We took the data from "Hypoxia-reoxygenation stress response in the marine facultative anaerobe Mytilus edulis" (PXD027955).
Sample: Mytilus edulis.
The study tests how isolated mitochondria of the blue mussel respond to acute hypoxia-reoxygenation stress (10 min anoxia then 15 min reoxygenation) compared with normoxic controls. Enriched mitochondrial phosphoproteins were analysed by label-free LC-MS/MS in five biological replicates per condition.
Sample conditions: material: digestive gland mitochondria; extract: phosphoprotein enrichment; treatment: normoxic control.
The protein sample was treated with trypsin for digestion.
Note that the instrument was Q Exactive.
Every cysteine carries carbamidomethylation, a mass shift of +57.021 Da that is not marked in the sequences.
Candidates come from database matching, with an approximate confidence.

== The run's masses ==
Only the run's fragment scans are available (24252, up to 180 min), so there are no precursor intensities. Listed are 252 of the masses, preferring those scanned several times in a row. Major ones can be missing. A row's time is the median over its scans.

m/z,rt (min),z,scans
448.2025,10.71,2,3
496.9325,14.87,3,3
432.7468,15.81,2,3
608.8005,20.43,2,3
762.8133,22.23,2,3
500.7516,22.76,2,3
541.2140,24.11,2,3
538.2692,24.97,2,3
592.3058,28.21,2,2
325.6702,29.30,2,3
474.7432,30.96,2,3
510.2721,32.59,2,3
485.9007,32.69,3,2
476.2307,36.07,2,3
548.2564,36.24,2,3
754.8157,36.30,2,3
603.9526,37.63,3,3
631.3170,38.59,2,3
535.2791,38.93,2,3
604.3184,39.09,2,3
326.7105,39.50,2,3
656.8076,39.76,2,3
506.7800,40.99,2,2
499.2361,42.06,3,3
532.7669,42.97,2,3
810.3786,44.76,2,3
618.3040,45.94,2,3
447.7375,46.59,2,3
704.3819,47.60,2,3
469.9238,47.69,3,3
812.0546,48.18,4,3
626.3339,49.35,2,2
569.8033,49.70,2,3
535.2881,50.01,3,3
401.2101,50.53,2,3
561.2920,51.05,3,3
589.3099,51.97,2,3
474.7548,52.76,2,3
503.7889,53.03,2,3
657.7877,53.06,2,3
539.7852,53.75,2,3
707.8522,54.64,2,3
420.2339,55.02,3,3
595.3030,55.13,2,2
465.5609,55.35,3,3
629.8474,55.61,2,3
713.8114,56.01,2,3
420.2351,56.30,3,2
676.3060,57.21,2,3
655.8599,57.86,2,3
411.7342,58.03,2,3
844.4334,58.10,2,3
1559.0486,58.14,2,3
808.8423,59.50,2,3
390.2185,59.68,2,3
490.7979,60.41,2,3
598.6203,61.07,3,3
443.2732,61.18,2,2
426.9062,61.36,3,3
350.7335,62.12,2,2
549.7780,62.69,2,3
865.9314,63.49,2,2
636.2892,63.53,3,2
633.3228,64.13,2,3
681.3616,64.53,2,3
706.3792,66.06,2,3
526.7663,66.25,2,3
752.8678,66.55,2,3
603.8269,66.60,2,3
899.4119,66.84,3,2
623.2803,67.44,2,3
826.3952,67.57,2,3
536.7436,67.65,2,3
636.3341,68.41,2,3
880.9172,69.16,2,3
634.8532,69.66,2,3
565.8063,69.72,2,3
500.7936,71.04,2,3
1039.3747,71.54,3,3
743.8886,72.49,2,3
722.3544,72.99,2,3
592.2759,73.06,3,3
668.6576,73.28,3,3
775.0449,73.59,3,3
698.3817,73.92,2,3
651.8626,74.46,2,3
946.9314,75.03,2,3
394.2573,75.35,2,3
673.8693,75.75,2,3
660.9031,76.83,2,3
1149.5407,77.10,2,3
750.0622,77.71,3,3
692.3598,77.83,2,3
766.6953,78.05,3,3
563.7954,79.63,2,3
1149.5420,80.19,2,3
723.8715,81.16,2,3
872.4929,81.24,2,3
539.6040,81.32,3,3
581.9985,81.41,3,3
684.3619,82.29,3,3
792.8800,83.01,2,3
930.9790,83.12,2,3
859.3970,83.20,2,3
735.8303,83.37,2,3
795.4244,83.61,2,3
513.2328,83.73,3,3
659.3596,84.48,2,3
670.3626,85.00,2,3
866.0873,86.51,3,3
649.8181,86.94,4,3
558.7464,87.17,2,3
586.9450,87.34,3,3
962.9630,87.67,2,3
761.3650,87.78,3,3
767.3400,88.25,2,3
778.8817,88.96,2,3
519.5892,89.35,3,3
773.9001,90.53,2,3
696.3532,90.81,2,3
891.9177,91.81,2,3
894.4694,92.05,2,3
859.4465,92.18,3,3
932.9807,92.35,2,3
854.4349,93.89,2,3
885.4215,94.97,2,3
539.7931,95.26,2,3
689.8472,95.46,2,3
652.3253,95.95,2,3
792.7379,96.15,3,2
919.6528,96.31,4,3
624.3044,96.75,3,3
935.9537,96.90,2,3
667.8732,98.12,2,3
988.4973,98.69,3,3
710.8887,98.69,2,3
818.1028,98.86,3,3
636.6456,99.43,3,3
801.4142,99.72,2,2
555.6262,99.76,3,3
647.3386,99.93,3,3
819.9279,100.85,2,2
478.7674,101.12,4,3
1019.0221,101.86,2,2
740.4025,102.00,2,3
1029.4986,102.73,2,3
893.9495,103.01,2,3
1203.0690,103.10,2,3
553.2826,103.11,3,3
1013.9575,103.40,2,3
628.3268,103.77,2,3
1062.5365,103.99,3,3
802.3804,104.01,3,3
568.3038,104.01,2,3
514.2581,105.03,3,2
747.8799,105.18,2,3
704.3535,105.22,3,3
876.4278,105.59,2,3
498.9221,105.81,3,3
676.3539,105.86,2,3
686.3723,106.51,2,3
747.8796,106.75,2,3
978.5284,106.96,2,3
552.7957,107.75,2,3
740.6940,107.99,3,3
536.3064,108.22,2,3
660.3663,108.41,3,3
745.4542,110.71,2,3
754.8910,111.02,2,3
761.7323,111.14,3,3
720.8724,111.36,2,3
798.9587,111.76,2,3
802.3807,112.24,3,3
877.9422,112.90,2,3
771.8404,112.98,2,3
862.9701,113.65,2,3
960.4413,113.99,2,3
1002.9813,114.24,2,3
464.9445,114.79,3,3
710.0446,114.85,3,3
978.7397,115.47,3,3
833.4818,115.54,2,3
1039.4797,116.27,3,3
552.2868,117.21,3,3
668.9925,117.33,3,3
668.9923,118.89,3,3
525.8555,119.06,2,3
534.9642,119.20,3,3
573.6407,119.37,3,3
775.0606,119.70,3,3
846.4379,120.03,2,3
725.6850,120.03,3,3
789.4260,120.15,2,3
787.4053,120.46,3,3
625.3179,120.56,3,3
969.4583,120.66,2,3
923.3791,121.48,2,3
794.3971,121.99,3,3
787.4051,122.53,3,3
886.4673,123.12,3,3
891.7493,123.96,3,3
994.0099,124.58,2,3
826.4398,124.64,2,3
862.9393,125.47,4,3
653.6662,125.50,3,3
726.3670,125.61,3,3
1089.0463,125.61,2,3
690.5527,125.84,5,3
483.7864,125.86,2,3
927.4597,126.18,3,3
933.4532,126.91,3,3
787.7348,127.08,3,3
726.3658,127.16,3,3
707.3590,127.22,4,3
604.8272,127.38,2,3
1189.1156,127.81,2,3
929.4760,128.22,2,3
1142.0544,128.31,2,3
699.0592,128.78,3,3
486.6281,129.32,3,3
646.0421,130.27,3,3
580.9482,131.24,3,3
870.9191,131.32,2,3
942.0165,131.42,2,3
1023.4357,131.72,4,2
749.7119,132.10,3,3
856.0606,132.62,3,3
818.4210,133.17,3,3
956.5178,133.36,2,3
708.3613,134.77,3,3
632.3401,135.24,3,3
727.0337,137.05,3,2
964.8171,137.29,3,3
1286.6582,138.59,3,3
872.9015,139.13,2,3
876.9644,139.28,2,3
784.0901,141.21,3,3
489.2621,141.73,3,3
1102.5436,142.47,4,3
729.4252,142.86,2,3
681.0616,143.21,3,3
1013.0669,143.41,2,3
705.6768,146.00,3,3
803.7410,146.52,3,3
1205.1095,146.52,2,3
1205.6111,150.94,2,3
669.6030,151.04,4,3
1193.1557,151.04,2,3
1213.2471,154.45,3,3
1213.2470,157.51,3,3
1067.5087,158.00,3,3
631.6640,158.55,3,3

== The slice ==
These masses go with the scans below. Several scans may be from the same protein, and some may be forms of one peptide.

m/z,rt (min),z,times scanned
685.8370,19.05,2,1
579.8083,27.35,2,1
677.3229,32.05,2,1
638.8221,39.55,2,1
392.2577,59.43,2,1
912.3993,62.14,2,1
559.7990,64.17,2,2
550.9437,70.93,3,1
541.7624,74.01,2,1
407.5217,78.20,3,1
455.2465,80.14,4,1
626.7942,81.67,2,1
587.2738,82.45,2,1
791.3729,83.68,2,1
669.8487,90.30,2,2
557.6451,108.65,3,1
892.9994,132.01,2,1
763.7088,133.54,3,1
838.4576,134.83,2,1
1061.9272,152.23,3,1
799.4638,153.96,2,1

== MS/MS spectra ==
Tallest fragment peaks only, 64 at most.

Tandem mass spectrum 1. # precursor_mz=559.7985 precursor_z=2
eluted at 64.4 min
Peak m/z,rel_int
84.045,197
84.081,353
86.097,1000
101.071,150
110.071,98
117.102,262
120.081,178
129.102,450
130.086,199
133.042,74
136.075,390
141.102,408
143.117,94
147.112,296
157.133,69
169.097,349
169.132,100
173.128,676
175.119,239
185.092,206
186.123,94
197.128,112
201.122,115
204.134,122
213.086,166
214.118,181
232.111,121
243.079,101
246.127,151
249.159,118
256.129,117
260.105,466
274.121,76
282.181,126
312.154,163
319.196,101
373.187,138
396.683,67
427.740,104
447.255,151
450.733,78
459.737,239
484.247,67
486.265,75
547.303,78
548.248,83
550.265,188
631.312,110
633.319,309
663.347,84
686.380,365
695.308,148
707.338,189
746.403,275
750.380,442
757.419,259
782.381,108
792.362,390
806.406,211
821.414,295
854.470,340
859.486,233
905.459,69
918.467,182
Peak assignments: 147.112 (y1), 204.134 (y2), 447.255 (y5), 633.319 (y7), 746.403 (y8), 859.486 (y9), 260.105 (b2), 373.187 (b3), 129.102 (y1-H2O), 130.086 (y1-NH3), 186.123 (y2-H2O), 232.111 (a2), 214.118 (internal GVG), 84.045 (imm E-H2O), 84.081 (imm K-NH3), 86.097 (imm L/I), 133.042 (imm C(cam))
Sequence: VCLLGESGVGK, 99%

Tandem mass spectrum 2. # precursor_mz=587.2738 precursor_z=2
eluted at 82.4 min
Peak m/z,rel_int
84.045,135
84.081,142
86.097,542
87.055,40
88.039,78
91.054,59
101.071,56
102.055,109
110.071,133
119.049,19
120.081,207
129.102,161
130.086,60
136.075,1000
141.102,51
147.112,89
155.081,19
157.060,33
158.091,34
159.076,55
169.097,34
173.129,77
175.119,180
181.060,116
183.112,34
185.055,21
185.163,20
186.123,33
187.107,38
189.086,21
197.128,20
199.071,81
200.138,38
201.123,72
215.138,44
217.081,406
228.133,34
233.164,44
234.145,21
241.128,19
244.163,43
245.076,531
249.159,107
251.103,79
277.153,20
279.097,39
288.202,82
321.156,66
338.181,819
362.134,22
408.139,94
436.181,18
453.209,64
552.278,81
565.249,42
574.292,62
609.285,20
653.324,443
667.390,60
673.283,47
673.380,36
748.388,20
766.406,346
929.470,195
Peak assignments: 175.119 (y1), 338.181 (y2), 453.209 (y3), 552.278 (y4), 653.324 (y5), 766.406 (y6), 929.470 (y7), 245.076 (b2), 408.139 (b3), 158.091 (y1-NH3), 321.156 (y2-NH3), 436.181 (y3-NH3), 88.039 (a1), 217.081 (a2), 173.129 (internal TV-CO), 183.112 (internal TV-H2O), 197.128 (internal LT-H2O), 201.123 (internal TV), 215.138 (internal LT), 249.159 (internal YL-CO), 251.103 (internal DY-CO), 277.153 (internal YL), 279.097 (internal DY), 84.045 (imm E-H2O), 86.097 (imm L/I), 102.055 (imm E), 136.075 (imm Y)
Sequence: DEYLTVDYR, 99%

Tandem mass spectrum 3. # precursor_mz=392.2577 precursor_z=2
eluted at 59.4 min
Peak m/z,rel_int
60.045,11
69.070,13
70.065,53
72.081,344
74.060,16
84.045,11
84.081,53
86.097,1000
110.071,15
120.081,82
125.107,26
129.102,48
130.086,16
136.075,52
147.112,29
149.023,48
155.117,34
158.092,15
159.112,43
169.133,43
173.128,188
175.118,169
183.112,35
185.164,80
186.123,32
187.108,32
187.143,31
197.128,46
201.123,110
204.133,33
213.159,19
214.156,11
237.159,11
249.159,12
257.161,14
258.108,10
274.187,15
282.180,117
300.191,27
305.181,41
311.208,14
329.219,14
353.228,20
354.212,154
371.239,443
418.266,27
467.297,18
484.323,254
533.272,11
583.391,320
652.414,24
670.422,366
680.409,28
Peak assignments: no ion series assigned
Sequence: none found

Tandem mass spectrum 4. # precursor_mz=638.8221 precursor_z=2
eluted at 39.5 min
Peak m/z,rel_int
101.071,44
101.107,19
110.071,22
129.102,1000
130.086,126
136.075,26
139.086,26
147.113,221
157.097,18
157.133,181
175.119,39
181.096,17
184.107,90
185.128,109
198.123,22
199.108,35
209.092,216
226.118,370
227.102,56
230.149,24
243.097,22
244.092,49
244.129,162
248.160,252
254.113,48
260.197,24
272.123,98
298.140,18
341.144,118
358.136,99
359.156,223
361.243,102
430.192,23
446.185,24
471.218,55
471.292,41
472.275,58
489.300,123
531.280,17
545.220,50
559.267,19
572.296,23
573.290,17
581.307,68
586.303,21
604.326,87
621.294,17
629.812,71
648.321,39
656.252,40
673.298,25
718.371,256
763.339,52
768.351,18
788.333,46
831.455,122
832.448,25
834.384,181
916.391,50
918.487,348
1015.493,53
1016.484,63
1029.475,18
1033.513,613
Peak assignments: 147.113 (y1), 248.160 (y2), 361.243 (y3), 489.300 (y4), 604.326 (y5), 718.371 (y6), 831.455 (y7), 918.487 (y8), 1033.513 (y9), 581.307 (y10^2+), 244.129 (b2), 359.156 (b3), 446.185 (b4), 559.267 (b5), 788.333 (b7), 916.391 (b8), 1029.475 (b9), 129.102 (y1-H2O), 130.086 (y1-NH3), 230.149 (y2-H2O), 471.292 (y4-H2O), 472.275 (y4-NH3), 1015.493 (y9-H2O), 1016.484 (y9-NH3), 572.296 (y10-H2O^2+), 226.118 (b2-H2O), 227.102 (b2-NH3), 341.144 (b3-H2O), 629.812 (parent-H2O^2+), 244.092 (internal DQ), 358.136 (internal NDQ), 430.192 (internal DSLN), 471.218 (internal LNDQ), 101.071 (imm Q), 101.107 (imm K)
Sequence: DKDSLNDQLTK, 99%

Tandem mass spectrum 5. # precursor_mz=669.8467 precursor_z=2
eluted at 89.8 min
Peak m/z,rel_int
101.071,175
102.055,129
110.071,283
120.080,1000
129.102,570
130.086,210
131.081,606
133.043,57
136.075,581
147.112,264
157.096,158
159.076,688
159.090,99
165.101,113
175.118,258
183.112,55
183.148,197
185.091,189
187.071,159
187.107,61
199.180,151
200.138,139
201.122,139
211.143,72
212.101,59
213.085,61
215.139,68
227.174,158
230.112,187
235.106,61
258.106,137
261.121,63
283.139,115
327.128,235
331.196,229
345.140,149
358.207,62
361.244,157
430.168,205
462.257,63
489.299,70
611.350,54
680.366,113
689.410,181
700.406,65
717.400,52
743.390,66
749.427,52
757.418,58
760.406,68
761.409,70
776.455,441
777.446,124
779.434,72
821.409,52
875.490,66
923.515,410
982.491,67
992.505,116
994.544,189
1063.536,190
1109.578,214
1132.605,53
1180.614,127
Peak assignments: 147.112 (y1), 361.244 (y3), 489.299 (y4), 689.410 (y6), 776.455 (y7), 923.515 (y8), 462.257 (y8^2+), 994.544 (y9), 1109.578 (y10), 1180.614 (y11), 159.076 (b2), 230.112 (b3), 345.140 (b4), 129.102 (y1-H2O), 130.086 (y1-NH3), 212.101 (b3-H2O), 327.128 (b4-H2O), 131.081 (a2), 183.112 (internal SL-H2O), 187.071 (internal AD), 201.122 (internal SL), 215.139 (internal TI), 235.106 (internal FS), 258.106 (internal AAD), 101.071 (imm Q), 120.080 (imm F)
Sequence: SAADAFSSLQTIK, 99%

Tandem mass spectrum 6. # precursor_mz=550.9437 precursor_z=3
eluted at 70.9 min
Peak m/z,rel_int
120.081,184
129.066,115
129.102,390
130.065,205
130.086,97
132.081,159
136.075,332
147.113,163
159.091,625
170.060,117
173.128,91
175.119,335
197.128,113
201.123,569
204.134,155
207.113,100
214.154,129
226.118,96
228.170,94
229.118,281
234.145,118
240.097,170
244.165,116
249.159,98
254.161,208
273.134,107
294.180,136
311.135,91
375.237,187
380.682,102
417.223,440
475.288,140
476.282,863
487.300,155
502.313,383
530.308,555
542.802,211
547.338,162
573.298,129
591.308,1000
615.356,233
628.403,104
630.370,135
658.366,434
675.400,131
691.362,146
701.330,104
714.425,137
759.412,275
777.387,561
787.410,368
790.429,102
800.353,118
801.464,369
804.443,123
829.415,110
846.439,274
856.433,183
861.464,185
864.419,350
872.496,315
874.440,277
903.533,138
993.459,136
Peak assignments: 175.119 (y1), 375.237 (y3), 476.282 (y4), 591.308 (y5), 777.387 (y6), 864.419 (y7), 993.459 (y8), 254.161 (b2), 417.223 (b3), 530.308 (b4), 658.366 (b5), 787.410 (b6), 874.440 (b7), 573.298 (y5-H2O), 380.682 (y6-NH3^2+), 856.433 (b7-H2O), 502.313 (a4), 630.370 (a5), 759.412 (a6), 173.128 (internal SI-CO), 201.123 (internal SI), 136.075 (imm Y), 159.091 (imm W)
Sequence: RPYIQESWDTSIR, 99%
Apparently also in the isolation window: DLASVQALQR (2+), giving 229.118 (b2), 487.300 (y4), 615.356 (y5), 714.425 (y6), 872.496 (y8)

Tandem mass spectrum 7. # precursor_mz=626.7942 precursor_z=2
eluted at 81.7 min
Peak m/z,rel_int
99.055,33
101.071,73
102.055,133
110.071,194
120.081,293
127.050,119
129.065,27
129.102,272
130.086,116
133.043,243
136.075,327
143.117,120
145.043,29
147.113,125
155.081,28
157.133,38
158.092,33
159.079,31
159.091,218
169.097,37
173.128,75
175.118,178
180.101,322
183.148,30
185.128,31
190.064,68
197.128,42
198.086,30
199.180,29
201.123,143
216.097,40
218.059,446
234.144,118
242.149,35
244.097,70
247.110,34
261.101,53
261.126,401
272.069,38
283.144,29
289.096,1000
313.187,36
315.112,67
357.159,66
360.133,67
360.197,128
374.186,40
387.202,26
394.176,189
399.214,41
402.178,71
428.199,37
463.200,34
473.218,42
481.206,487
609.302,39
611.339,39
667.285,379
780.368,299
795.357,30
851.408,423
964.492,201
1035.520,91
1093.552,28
Peak assignments: 147.113 (y1), 234.144 (y2), 394.176 (y3), 481.206 (y4), 667.285 (y5), 780.368 (y6), 851.408 (y7), 964.492 (y8), 1035.520 (y9), 218.059 (b2), 289.096 (b3), 402.178 (b4), 473.218 (b5), 129.102 (y1-H2O), 130.086 (y1-NH3), 463.200 (y4-H2O), 133.043 (a1), 190.064 (a2), 261.101 (a3), 374.186 (a4), 101.071 (internal GA-CO), 129.065 (internal GA), 157.133 (internal AL-CO), 185.128 (internal AL), 242.149 (internal GAL), 313.187 (internal GALA), 387.202 (internal LWS), 159.091 (imm W)
Sequence: CGALALWSCSK, 99%

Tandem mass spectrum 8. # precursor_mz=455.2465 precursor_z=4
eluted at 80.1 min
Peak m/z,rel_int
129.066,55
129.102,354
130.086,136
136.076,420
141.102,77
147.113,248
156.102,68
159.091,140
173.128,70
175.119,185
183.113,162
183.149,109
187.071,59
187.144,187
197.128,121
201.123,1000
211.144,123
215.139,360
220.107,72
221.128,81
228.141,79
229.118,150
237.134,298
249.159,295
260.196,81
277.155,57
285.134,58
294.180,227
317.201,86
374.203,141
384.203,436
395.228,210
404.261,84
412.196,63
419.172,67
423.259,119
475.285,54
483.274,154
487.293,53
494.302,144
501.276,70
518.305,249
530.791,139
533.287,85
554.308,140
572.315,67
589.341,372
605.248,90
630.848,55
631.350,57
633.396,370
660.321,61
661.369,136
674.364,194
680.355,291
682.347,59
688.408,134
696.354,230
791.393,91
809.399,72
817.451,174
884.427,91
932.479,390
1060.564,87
Peak assignments: 175.119 (y1), 404.261 (y3), 518.305 (y4), 589.341 (y5), 688.408 (y6), 817.451 (y7), 932.479 (y8), 1060.564 (y9), 530.791 (y9^2+), 630.848 (y11^2+), 674.364 (y12^2+), 229.118 (b2), 501.276 (y4-NH3), 572.315 (y5-NH3), 201.123 (a2), 631.350 (y11^2+ isotope)
Sequence: DLEISSLKDEVANTKR, 99%
Apparently also in the isolation window: VHFVAEGEVTFK (3+), giving 147.113 (y1), 237.134 (b2), 294.180 (y2), 384.203 (b3), 395.228 (y3), 483.274 (b4), 554.308 (b5), 809.399 (y7)

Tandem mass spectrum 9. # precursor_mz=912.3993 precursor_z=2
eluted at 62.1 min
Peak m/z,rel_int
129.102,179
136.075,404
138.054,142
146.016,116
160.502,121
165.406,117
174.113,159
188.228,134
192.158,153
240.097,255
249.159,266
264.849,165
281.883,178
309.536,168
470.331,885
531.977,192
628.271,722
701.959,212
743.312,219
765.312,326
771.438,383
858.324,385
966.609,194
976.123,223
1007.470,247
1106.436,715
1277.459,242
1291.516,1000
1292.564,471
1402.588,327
Peak assignments: 628.271 (y5), 858.324 (y7), 1106.436 (y9), 1291.516 (y11), 129.102 (y1-H2O), 765.312 (y13-H2O^2+), 249.159 (a2), 136.075 (imm Y)
Sequence: LYQQGQTFDDGCTYK, 90%

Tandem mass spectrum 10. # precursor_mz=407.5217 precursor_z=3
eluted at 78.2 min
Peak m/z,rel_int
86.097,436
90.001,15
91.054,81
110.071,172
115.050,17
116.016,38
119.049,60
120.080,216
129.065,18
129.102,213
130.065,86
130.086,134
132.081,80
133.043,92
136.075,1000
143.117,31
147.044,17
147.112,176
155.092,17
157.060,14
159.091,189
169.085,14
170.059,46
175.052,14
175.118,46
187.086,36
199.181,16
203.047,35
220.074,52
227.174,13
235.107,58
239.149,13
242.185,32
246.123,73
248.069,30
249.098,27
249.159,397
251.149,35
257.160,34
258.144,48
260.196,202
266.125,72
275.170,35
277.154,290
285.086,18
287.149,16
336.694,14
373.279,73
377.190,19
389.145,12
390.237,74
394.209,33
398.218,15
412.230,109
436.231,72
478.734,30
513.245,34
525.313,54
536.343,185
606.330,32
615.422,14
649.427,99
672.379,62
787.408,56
Peak assignments: 147.112 (y1), 275.170 (y2), 412.230 (y3), 525.313 (y4), 672.379 (y5), 336.694 (y5^2+), 787.408 (y6), 394.209 (y6^2+), 248.069 (b2), 129.102 (y1-H2O), 130.086 (y1-NH3), 257.160 (y2-H2O), 258.144 (y2-NH3), 478.734 (y7-NH3^2+), 133.043 (a1), 220.074 (a2), 389.145 (internal SWD), 398.218 (internal FLH), 513.245 (internal DFLH), 86.097 (imm L/I), 110.071 (imm H), 120.080 (imm F), 159.091 (imm W)
Sequence: CSWDFLHQK, 99%

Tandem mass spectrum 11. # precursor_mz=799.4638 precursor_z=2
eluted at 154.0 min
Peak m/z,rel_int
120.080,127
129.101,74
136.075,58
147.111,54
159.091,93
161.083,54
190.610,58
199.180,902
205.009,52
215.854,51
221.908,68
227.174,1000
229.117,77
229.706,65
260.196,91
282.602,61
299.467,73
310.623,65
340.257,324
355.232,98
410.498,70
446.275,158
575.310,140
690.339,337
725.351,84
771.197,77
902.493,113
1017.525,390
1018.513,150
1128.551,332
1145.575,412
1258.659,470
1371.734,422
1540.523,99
Peak assignments: 147.111 (y1), 260.196 (y2), 446.275 (y3), 575.310 (y4), 690.339 (y5), 902.493 (y7), 1017.525 (y8), 1145.575 (y9), 1258.659 (y10), 1371.734 (y11), 227.174 (b2), 340.257 (b3), 129.101 (y1-H2O), 1128.551 (y9-NH3), 199.180 (a2), 229.117 (internal LD), 355.232 (internal LLQ), 159.091 (imm W)
Sequence: LILLQDVLDEWLK, 99%

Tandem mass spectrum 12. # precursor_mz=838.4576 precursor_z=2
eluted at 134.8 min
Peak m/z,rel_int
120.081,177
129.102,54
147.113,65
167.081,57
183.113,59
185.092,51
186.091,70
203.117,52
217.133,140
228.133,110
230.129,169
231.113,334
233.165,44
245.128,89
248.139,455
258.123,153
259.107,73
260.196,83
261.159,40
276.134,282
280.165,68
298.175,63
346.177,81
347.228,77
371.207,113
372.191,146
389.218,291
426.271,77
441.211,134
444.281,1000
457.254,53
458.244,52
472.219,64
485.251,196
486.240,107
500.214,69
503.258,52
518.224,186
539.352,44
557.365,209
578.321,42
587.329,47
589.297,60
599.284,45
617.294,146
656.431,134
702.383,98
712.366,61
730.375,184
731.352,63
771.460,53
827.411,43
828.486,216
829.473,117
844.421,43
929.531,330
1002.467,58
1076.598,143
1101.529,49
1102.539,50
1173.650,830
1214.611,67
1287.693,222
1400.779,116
Peak assignments: 147.113 (y1), 260.196 (y2), 347.228 (y3), 444.281 (y4), 557.365 (y5), 656.431 (y6), 771.460 (y7), 828.486 (y8), 929.531 (y9), 1076.598 (y10), 1173.650 (y11), 587.329 (y11^2+), 1287.693 (y12), 1400.779 (y13), 276.134 (b2), 389.218 (b3), 503.258 (b4), 129.102 (y1-H2O), 426.271 (y4-H2O), 539.352 (y5-H2O), 578.321 (y11-H2O^2+), 258.123 (b2-H2O), 259.107 (b2-NH3), 371.207 (b3-H2O), 372.191 (b3-NH3), 485.251 (b4-H2O), 1002.467 (b9-H2O), 1101.529 (b10-H2O), 1214.611 (b11-H2O), 248.139 (a2), 167.081 (internal PS-H2O), 185.092 (internal PS), 217.133 (internal PF-CO), 228.133 (internal LN), 233.165 (internal FL-CO), 245.128 (internal PF), 261.159 (internal FL), 280.165 (internal LPS-H2O), 298.175 (internal LPS), 346.177 (internal PFT), 518.224 (internal PFTGD), 617.294 (internal PFTGDV), 120.081 (imm F), 1102.539 (b10-H2O isotope)
Sequence: QFLNPFTGDVLPSLK, 99%

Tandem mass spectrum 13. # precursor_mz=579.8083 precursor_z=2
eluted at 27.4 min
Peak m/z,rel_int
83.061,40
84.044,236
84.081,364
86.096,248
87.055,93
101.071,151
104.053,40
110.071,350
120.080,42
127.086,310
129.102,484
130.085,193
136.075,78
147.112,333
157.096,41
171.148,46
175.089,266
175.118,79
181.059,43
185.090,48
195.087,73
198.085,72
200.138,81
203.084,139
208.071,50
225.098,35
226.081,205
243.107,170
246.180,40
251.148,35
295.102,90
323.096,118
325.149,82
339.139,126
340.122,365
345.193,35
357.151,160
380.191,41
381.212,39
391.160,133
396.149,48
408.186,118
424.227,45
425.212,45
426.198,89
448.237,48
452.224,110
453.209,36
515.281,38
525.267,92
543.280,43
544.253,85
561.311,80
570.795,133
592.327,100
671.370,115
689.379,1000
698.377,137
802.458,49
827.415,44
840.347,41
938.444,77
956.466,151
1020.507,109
Peak assignments: 147.112 (y1), 246.180 (y2), 592.327 (y6), 689.379 (y7), 345.193 (y7^2+), 802.458 (y8), 243.107 (b2), 357.151 (b3), 129.102 (y1-H2O), 130.085 (y1-NH3), 671.370 (y7-H2O), 225.098 (b2-H2O), 226.081 (b2-NH3), 339.139 (b3-H2O), 340.122 (b3-NH3), 452.224 (b4-H2O), 453.209 (b4-NH3), 101.071 (a1), 570.795 (parent-H2O^2+), 157.096 (internal PS-CO), 185.090 (internal PS), 84.044 (imm Q-NH3), 84.081 (imm K-NH3), 86.096 (imm L/I), 87.055 (imm N)
Sequence: QNNIPSGTTVK, 99%

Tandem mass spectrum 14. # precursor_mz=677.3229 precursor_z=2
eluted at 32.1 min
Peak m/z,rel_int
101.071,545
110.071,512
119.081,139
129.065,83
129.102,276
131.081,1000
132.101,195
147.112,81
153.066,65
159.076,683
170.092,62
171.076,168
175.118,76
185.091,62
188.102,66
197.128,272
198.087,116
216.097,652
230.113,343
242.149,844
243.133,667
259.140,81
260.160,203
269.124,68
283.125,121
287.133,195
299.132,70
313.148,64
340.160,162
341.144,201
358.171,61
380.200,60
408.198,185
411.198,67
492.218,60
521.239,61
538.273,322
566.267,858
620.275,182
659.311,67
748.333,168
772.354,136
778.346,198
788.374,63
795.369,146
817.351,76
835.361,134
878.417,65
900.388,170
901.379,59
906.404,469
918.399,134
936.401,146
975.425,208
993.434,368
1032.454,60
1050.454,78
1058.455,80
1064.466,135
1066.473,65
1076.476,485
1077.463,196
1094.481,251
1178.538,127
Peak assignments: 132.101 (y1), 260.160 (y2), 788.374 (y7), 159.076 (b2), 216.097 (b3), 287.133 (b4), 358.171 (b5), 566.267 (b7), 778.346 (b9), 906.404 (b10), 993.434 (b11), 1094.481 (b12), 242.149 (y2-H2O), 243.133 (y2-NH3), 1178.538 (y12-NH3), 198.087 (b3-H2O), 269.124 (b4-H2O), 340.160 (b5-H2O), 411.198 (b6-H2O), 975.425 (b11-H2O), 1076.476 (b12-H2O), 1077.463 (b12-NH3), 131.081 (a2), 188.102 (a3), 259.140 (a4), 538.273 (a7), 129.065 (internal AG), 230.113 (internal TQ), 341.144 (internal PDQ), 101.071 (imm Q), 110.071 (imm H)
Sequence: SAGAAAHPDQSTQL, 99%

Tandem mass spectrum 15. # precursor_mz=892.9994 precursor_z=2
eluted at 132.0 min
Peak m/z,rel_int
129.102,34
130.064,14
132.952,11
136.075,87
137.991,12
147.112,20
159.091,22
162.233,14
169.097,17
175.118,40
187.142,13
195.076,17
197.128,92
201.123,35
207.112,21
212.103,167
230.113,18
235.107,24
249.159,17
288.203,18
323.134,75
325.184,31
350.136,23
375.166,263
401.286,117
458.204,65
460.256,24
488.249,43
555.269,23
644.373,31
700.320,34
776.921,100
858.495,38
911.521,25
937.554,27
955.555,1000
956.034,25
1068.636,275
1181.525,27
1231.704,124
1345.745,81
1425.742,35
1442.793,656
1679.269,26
Peak assignments: 175.118 (y1), 288.203 (y2), 401.286 (y3), 644.373 (y5), 858.495 (y7), 955.555 (y8), 1068.636 (y9), 1231.704 (y10), 1345.745 (y11), 1442.793 (y12), 937.554 (y8-H2O), 776.921 (y13-H2O^2+), 197.128 (b2-H2O), 325.184 (b3-H2O), 700.320 (b6-NH3), 187.142 (a2), 212.103 (internal PN), 230.113 (internal TQ), 375.166 (internal PNY), 488.249 (internal PNYL), 136.075 (imm Y)
Sequence: LTQPNYLPTLQDILR, 99%

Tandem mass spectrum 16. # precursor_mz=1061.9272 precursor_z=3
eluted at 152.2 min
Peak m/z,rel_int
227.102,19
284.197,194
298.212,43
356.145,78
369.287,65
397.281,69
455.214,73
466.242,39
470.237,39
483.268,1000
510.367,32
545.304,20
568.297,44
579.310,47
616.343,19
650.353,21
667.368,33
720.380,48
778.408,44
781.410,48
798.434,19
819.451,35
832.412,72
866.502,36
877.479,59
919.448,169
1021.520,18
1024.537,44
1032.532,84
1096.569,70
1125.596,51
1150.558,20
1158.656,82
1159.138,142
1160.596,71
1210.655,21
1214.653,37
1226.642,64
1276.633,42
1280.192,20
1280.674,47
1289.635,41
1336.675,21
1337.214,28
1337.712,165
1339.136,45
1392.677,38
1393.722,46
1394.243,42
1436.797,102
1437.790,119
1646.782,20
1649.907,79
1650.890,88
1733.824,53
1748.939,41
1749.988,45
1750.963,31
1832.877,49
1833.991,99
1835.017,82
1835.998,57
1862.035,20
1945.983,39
Peak assignments: 483.268 (y4), 1096.569 (y10), 1280.674 (y12), 1337.712 (y13), 1436.797 (y14), 1650.890 (y16), 1159.138 (y22^2+), 1280.192 (y24^2+), 1337.214 (y25^2+), 1393.722 (y26^2+), 284.197 (b3), 397.281 (b4), 510.367 (b5), 866.502 (b8), 466.242 (y4-NH3), 1214.653 (y23-NH3^2+), 369.287 (a4), 227.102 (internal PE), 298.212 (internal ALL), 356.145 (internal PEE), 455.214 (internal PEEV), 470.237 (internal LNNQ), 568.297 (internal PEEVL), 667.368 (internal PEEVLV), 1437.790 (y14 isotope)
Sequence: LVALLNNQPEEVLVN[Deamidated]VVGALGELAKDPPNR at M+1, 50%; alternatively LVALLNNQPEEVLVNVVGALGELAKDPPNR at M+2, 35%

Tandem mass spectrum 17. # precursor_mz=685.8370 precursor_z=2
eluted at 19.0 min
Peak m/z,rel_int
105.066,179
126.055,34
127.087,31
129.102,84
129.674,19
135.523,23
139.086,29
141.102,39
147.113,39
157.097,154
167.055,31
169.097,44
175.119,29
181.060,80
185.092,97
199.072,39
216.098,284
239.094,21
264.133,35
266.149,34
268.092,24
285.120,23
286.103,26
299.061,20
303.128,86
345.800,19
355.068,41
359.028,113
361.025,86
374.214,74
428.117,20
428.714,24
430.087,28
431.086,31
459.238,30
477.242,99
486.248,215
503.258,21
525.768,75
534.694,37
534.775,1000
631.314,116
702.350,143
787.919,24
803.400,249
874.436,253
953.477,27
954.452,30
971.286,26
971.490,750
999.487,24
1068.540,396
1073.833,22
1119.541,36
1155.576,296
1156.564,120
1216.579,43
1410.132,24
Peak assignments: 175.119 (y1), 374.214 (y3), 503.258 (y4), 631.314 (y5), 702.350 (y6), 803.400 (y7), 874.436 (y8), 971.490 (y9), 486.248 (y9^2+), 1068.540 (y10), 534.775 (y10^2+), 1155.576 (y11), 216.098 (b2), 303.128 (b3), 428.714 (y8-H2O^2+), 953.477 (y9-H2O), 477.242 (y9-H2O^2+), 525.768 (y10-H2O^2+), 199.072 (b2-NH3), 285.120 (b3-H2O), 286.103 (b3-NH3), 141.102 (internal PA-CO), 157.097 (internal SP-CO), 169.097 (internal PA), 185.092 (internal SP), 266.149 (internal PPA)
Sequence: SQSPPATAQEAQR, 99%

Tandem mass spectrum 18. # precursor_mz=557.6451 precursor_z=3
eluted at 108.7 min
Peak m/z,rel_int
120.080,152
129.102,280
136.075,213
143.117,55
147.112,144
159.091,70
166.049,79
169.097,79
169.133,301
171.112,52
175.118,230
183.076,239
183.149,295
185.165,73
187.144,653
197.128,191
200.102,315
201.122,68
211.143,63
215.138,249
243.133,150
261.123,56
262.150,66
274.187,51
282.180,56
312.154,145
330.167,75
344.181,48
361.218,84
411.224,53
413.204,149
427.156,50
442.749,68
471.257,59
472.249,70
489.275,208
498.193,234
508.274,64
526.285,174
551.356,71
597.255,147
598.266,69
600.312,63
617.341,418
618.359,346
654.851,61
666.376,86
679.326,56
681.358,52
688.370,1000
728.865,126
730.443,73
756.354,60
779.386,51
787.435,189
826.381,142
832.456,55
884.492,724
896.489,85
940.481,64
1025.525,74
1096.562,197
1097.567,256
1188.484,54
Peak assignments: no ion series assigned
Sequence: not identified

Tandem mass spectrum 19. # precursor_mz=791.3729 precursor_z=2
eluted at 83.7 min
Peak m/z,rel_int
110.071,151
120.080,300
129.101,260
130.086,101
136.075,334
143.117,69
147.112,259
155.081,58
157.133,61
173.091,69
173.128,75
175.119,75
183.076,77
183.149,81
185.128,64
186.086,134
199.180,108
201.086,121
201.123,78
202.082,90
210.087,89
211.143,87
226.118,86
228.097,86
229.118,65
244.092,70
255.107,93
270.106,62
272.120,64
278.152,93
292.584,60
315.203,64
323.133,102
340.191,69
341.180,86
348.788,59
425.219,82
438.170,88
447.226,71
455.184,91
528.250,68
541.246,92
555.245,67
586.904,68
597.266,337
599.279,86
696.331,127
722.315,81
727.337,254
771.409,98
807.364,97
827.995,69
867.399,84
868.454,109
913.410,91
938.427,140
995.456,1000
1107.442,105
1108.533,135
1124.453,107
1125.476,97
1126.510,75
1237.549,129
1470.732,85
Peak assignments: 147.112 (y1), 278.152 (y2), 425.219 (y3), 597.266 (y5), 696.331 (y6), 938.427 (y9), 995.456 (y10), 1108.533 (y11), 201.086 (b2), 272.120 (b3), 129.101 (y1-H2O), 130.086 (y1-NH3), 807.364 (y7-NH3), 183.076 (b2-H2O), 455.184 (b5-H2O), 867.399 (b10-H2O), 173.091 (a2), 173.128 (internal SL-CO), 186.086 (internal AN), 201.123 (internal SL), 202.082 (internal NS), 120.080 (imm F)
Sequence: EAANSLGGGQVGDFMK at M+1, 99%

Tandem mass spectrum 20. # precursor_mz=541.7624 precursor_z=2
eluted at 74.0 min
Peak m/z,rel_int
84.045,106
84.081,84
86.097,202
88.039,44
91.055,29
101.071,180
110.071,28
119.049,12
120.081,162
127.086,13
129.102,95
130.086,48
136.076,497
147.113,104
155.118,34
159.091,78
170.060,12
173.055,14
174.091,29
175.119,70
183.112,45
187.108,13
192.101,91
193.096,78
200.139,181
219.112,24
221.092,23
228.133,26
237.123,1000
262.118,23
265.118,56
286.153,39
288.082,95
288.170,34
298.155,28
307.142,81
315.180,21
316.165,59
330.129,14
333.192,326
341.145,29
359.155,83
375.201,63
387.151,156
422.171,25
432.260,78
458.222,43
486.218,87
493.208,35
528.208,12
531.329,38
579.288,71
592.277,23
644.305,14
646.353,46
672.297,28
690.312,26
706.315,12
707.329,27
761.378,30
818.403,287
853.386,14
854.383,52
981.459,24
Peak assignments: 147.113 (y1), 333.192 (y2), 432.260 (y3), 531.329 (y4), 646.353 (y5), 761.378 (y6), 818.403 (y7), 981.459 (y8), 265.118 (b2), 129.102 (y1-H2O), 130.086 (y1-NH3), 315.180 (y2-H2O), 316.165 (y2-NH3), 237.123 (a2), 173.055 (internal GD), 193.096 (internal YG-CO), 221.092 (internal YG), 286.153 (internal VW), 288.082 (internal GDD), 330.129 (internal DDV), 387.151 (internal GDDV), 84.081 (imm K-NH3), 88.039 (imm D), 136.076 (imm Y), 159.091 (imm W)
Sequence: TYGDDVVWK, 99%

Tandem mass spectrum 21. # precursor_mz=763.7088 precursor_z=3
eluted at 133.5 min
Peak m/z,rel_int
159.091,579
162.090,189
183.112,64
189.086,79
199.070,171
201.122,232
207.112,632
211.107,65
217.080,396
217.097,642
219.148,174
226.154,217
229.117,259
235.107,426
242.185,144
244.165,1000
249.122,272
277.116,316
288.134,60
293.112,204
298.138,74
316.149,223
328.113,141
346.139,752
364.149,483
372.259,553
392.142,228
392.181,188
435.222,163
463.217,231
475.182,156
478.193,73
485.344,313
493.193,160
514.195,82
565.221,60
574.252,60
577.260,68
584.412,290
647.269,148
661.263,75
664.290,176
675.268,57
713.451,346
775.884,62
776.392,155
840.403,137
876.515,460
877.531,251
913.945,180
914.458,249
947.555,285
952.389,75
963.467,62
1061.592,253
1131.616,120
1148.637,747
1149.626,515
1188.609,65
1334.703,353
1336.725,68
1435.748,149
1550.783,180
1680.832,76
Peak assignments: 244.165 (y2), 372.259 (y3), 485.344 (y4), 584.412 (y5), 713.451 (y6), 876.515 (y7), 947.555 (y8), 1061.592 (y9), 1148.637 (y10), 1334.703 (y11), 1435.748 (y12), 1550.783 (y13), 775.884 (y13^2+), 840.403 (y14^2+), 913.945 (y15^2+), 963.467 (y16^2+), 235.107 (b2), 364.149 (b3), 463.217 (b4), 226.154 (y2-H2O), 1131.616 (y10-NH3), 217.097 (b2-H2O), 346.139 (b3-H2O), 207.112 (a2), 435.222 (a4), 189.086 (internal SE-CO), 199.070 (internal SE-H2O), 201.122 (internal EV-CO), 211.107 (internal EV-H2O), 217.080 (internal SE), 229.117 (internal EV), 242.185 (internal LK), 249.122 (internal FE-CO), 277.116 (internal FE), 288.134 (internal TW), 293.112 (internal YE), 298.138 (internal SEV-H2O), 316.149 (internal SEV), 392.142 (internal FED), 392.181 (internal YEV), 478.193 (internal NAYE), 493.193 (internal FEDT), 159.091 (imm W)
Sequence: FSEVFEDTWSNAYEVLKPK, 99%

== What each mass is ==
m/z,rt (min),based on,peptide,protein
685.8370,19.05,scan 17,SQSPPATAQEAQR,COL6A (A0A8S3QWQ5)
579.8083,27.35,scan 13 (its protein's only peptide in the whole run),QNNIPSGTTVK,SFXN2 (A0A8S3SHW7) (rests on one peptide)
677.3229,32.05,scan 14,SAGAAAHPDQSTQL,Vacuolar proton pump subunit B (A0A8S3QEM3)
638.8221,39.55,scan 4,DKDSLNDQLTK,GOLIM4 (A0A8S3RGA0)
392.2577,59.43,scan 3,unknown,-
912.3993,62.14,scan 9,LYQQGQTFDDGCTYK,COL6A (A0A8S3QWQ5)
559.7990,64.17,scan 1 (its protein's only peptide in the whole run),VCLLGESGVGK,RAB22 (A0A8S3RJ27) (rests on one peptide)
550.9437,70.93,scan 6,RPYIQESWDTSIR,Small ribosomal subunit protein mS40 (A0A8S3VE35)
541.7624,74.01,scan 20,TYGDDVVWK,Small ribosomal subunit protein mS40 (A0A8S3VE35)
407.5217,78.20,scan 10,CSWDFLHQK,SMP-LTD domain-containing protein (A0A8S3SA73)
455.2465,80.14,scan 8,DLEISSLKDEVANTKR,GOLIM4 (A0A8S3RGA0)
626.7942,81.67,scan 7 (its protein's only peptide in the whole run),CGALALWSCSK,ARMC4 (A0A8S3U6V1) (rests on one peptide)
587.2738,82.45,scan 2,DEYLTVDYR,Small ribosomal subunit protein mS40 (A0A8S3VE35)
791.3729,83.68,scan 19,EAANSLGGGQVGDFMK at M+1,GOLIM4 (A0A8S3RGA0)
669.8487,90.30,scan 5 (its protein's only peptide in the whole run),SAADAFSSLQTIK,Sjoegren syndrome/scleroderma autoantigen 1 (A0A8S3R7M4) (rests on one peptide)
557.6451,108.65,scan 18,unknown,-
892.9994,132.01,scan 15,LTQPNYLPTLQDILR,Guanine nucleotide-binding protein subunit alpha (A0A8S3S5V7)
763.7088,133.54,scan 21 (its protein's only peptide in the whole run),FSEVFEDTWSNAYEVLKPK,Mitochondria-eating protein C-terminal domain-containing protein (A0A8S3RVA8) (rests on one peptide)
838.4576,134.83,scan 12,QFLNPFTGDVLPSLK,Small ribosomal subunit protein mS40 (A0A8S3VE35)
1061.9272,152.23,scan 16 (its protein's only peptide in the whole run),LVALLNNQPEEVLVN[Deamidated]VVGALGELAKDPPNR at M+1 (uncertain),ARMC4 (A0A8S3U6V1) (rests on one peptide)
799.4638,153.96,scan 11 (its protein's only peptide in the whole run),LILLQDVLDEWLK,DNAH (A0A8S3SBX2) (rests on one peptide)

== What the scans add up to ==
- Scans 2, 6, 12 and 20: 4 peptides of Small ribosomal subunit protein mS40 (MEDL_67571, A0A8S3VE35). These scans cover residues 64-76, 86-94, 129-137 and 144-158 of its 189 residues.
- Scans 4, 8 and 19: 3 peptides of GOLIM4 (MEDL_21314, A0A8S3RGA0). These scans cover residues 135-161 and 284-299 of its 553 residues.
- Scans 7 and 16: 2 peptides of ARMC4 (MEDL_50795, A0A8S3U6V1). These scans cover residues 68-78 and 219-248 of its 451 residues.
- Scans 9 and 17: 2 peptides of COL6A (MEDL_15812, A0A8S3QWQ5). These scans cover residues 672-684 and 2311-2325 of its 2382 residues.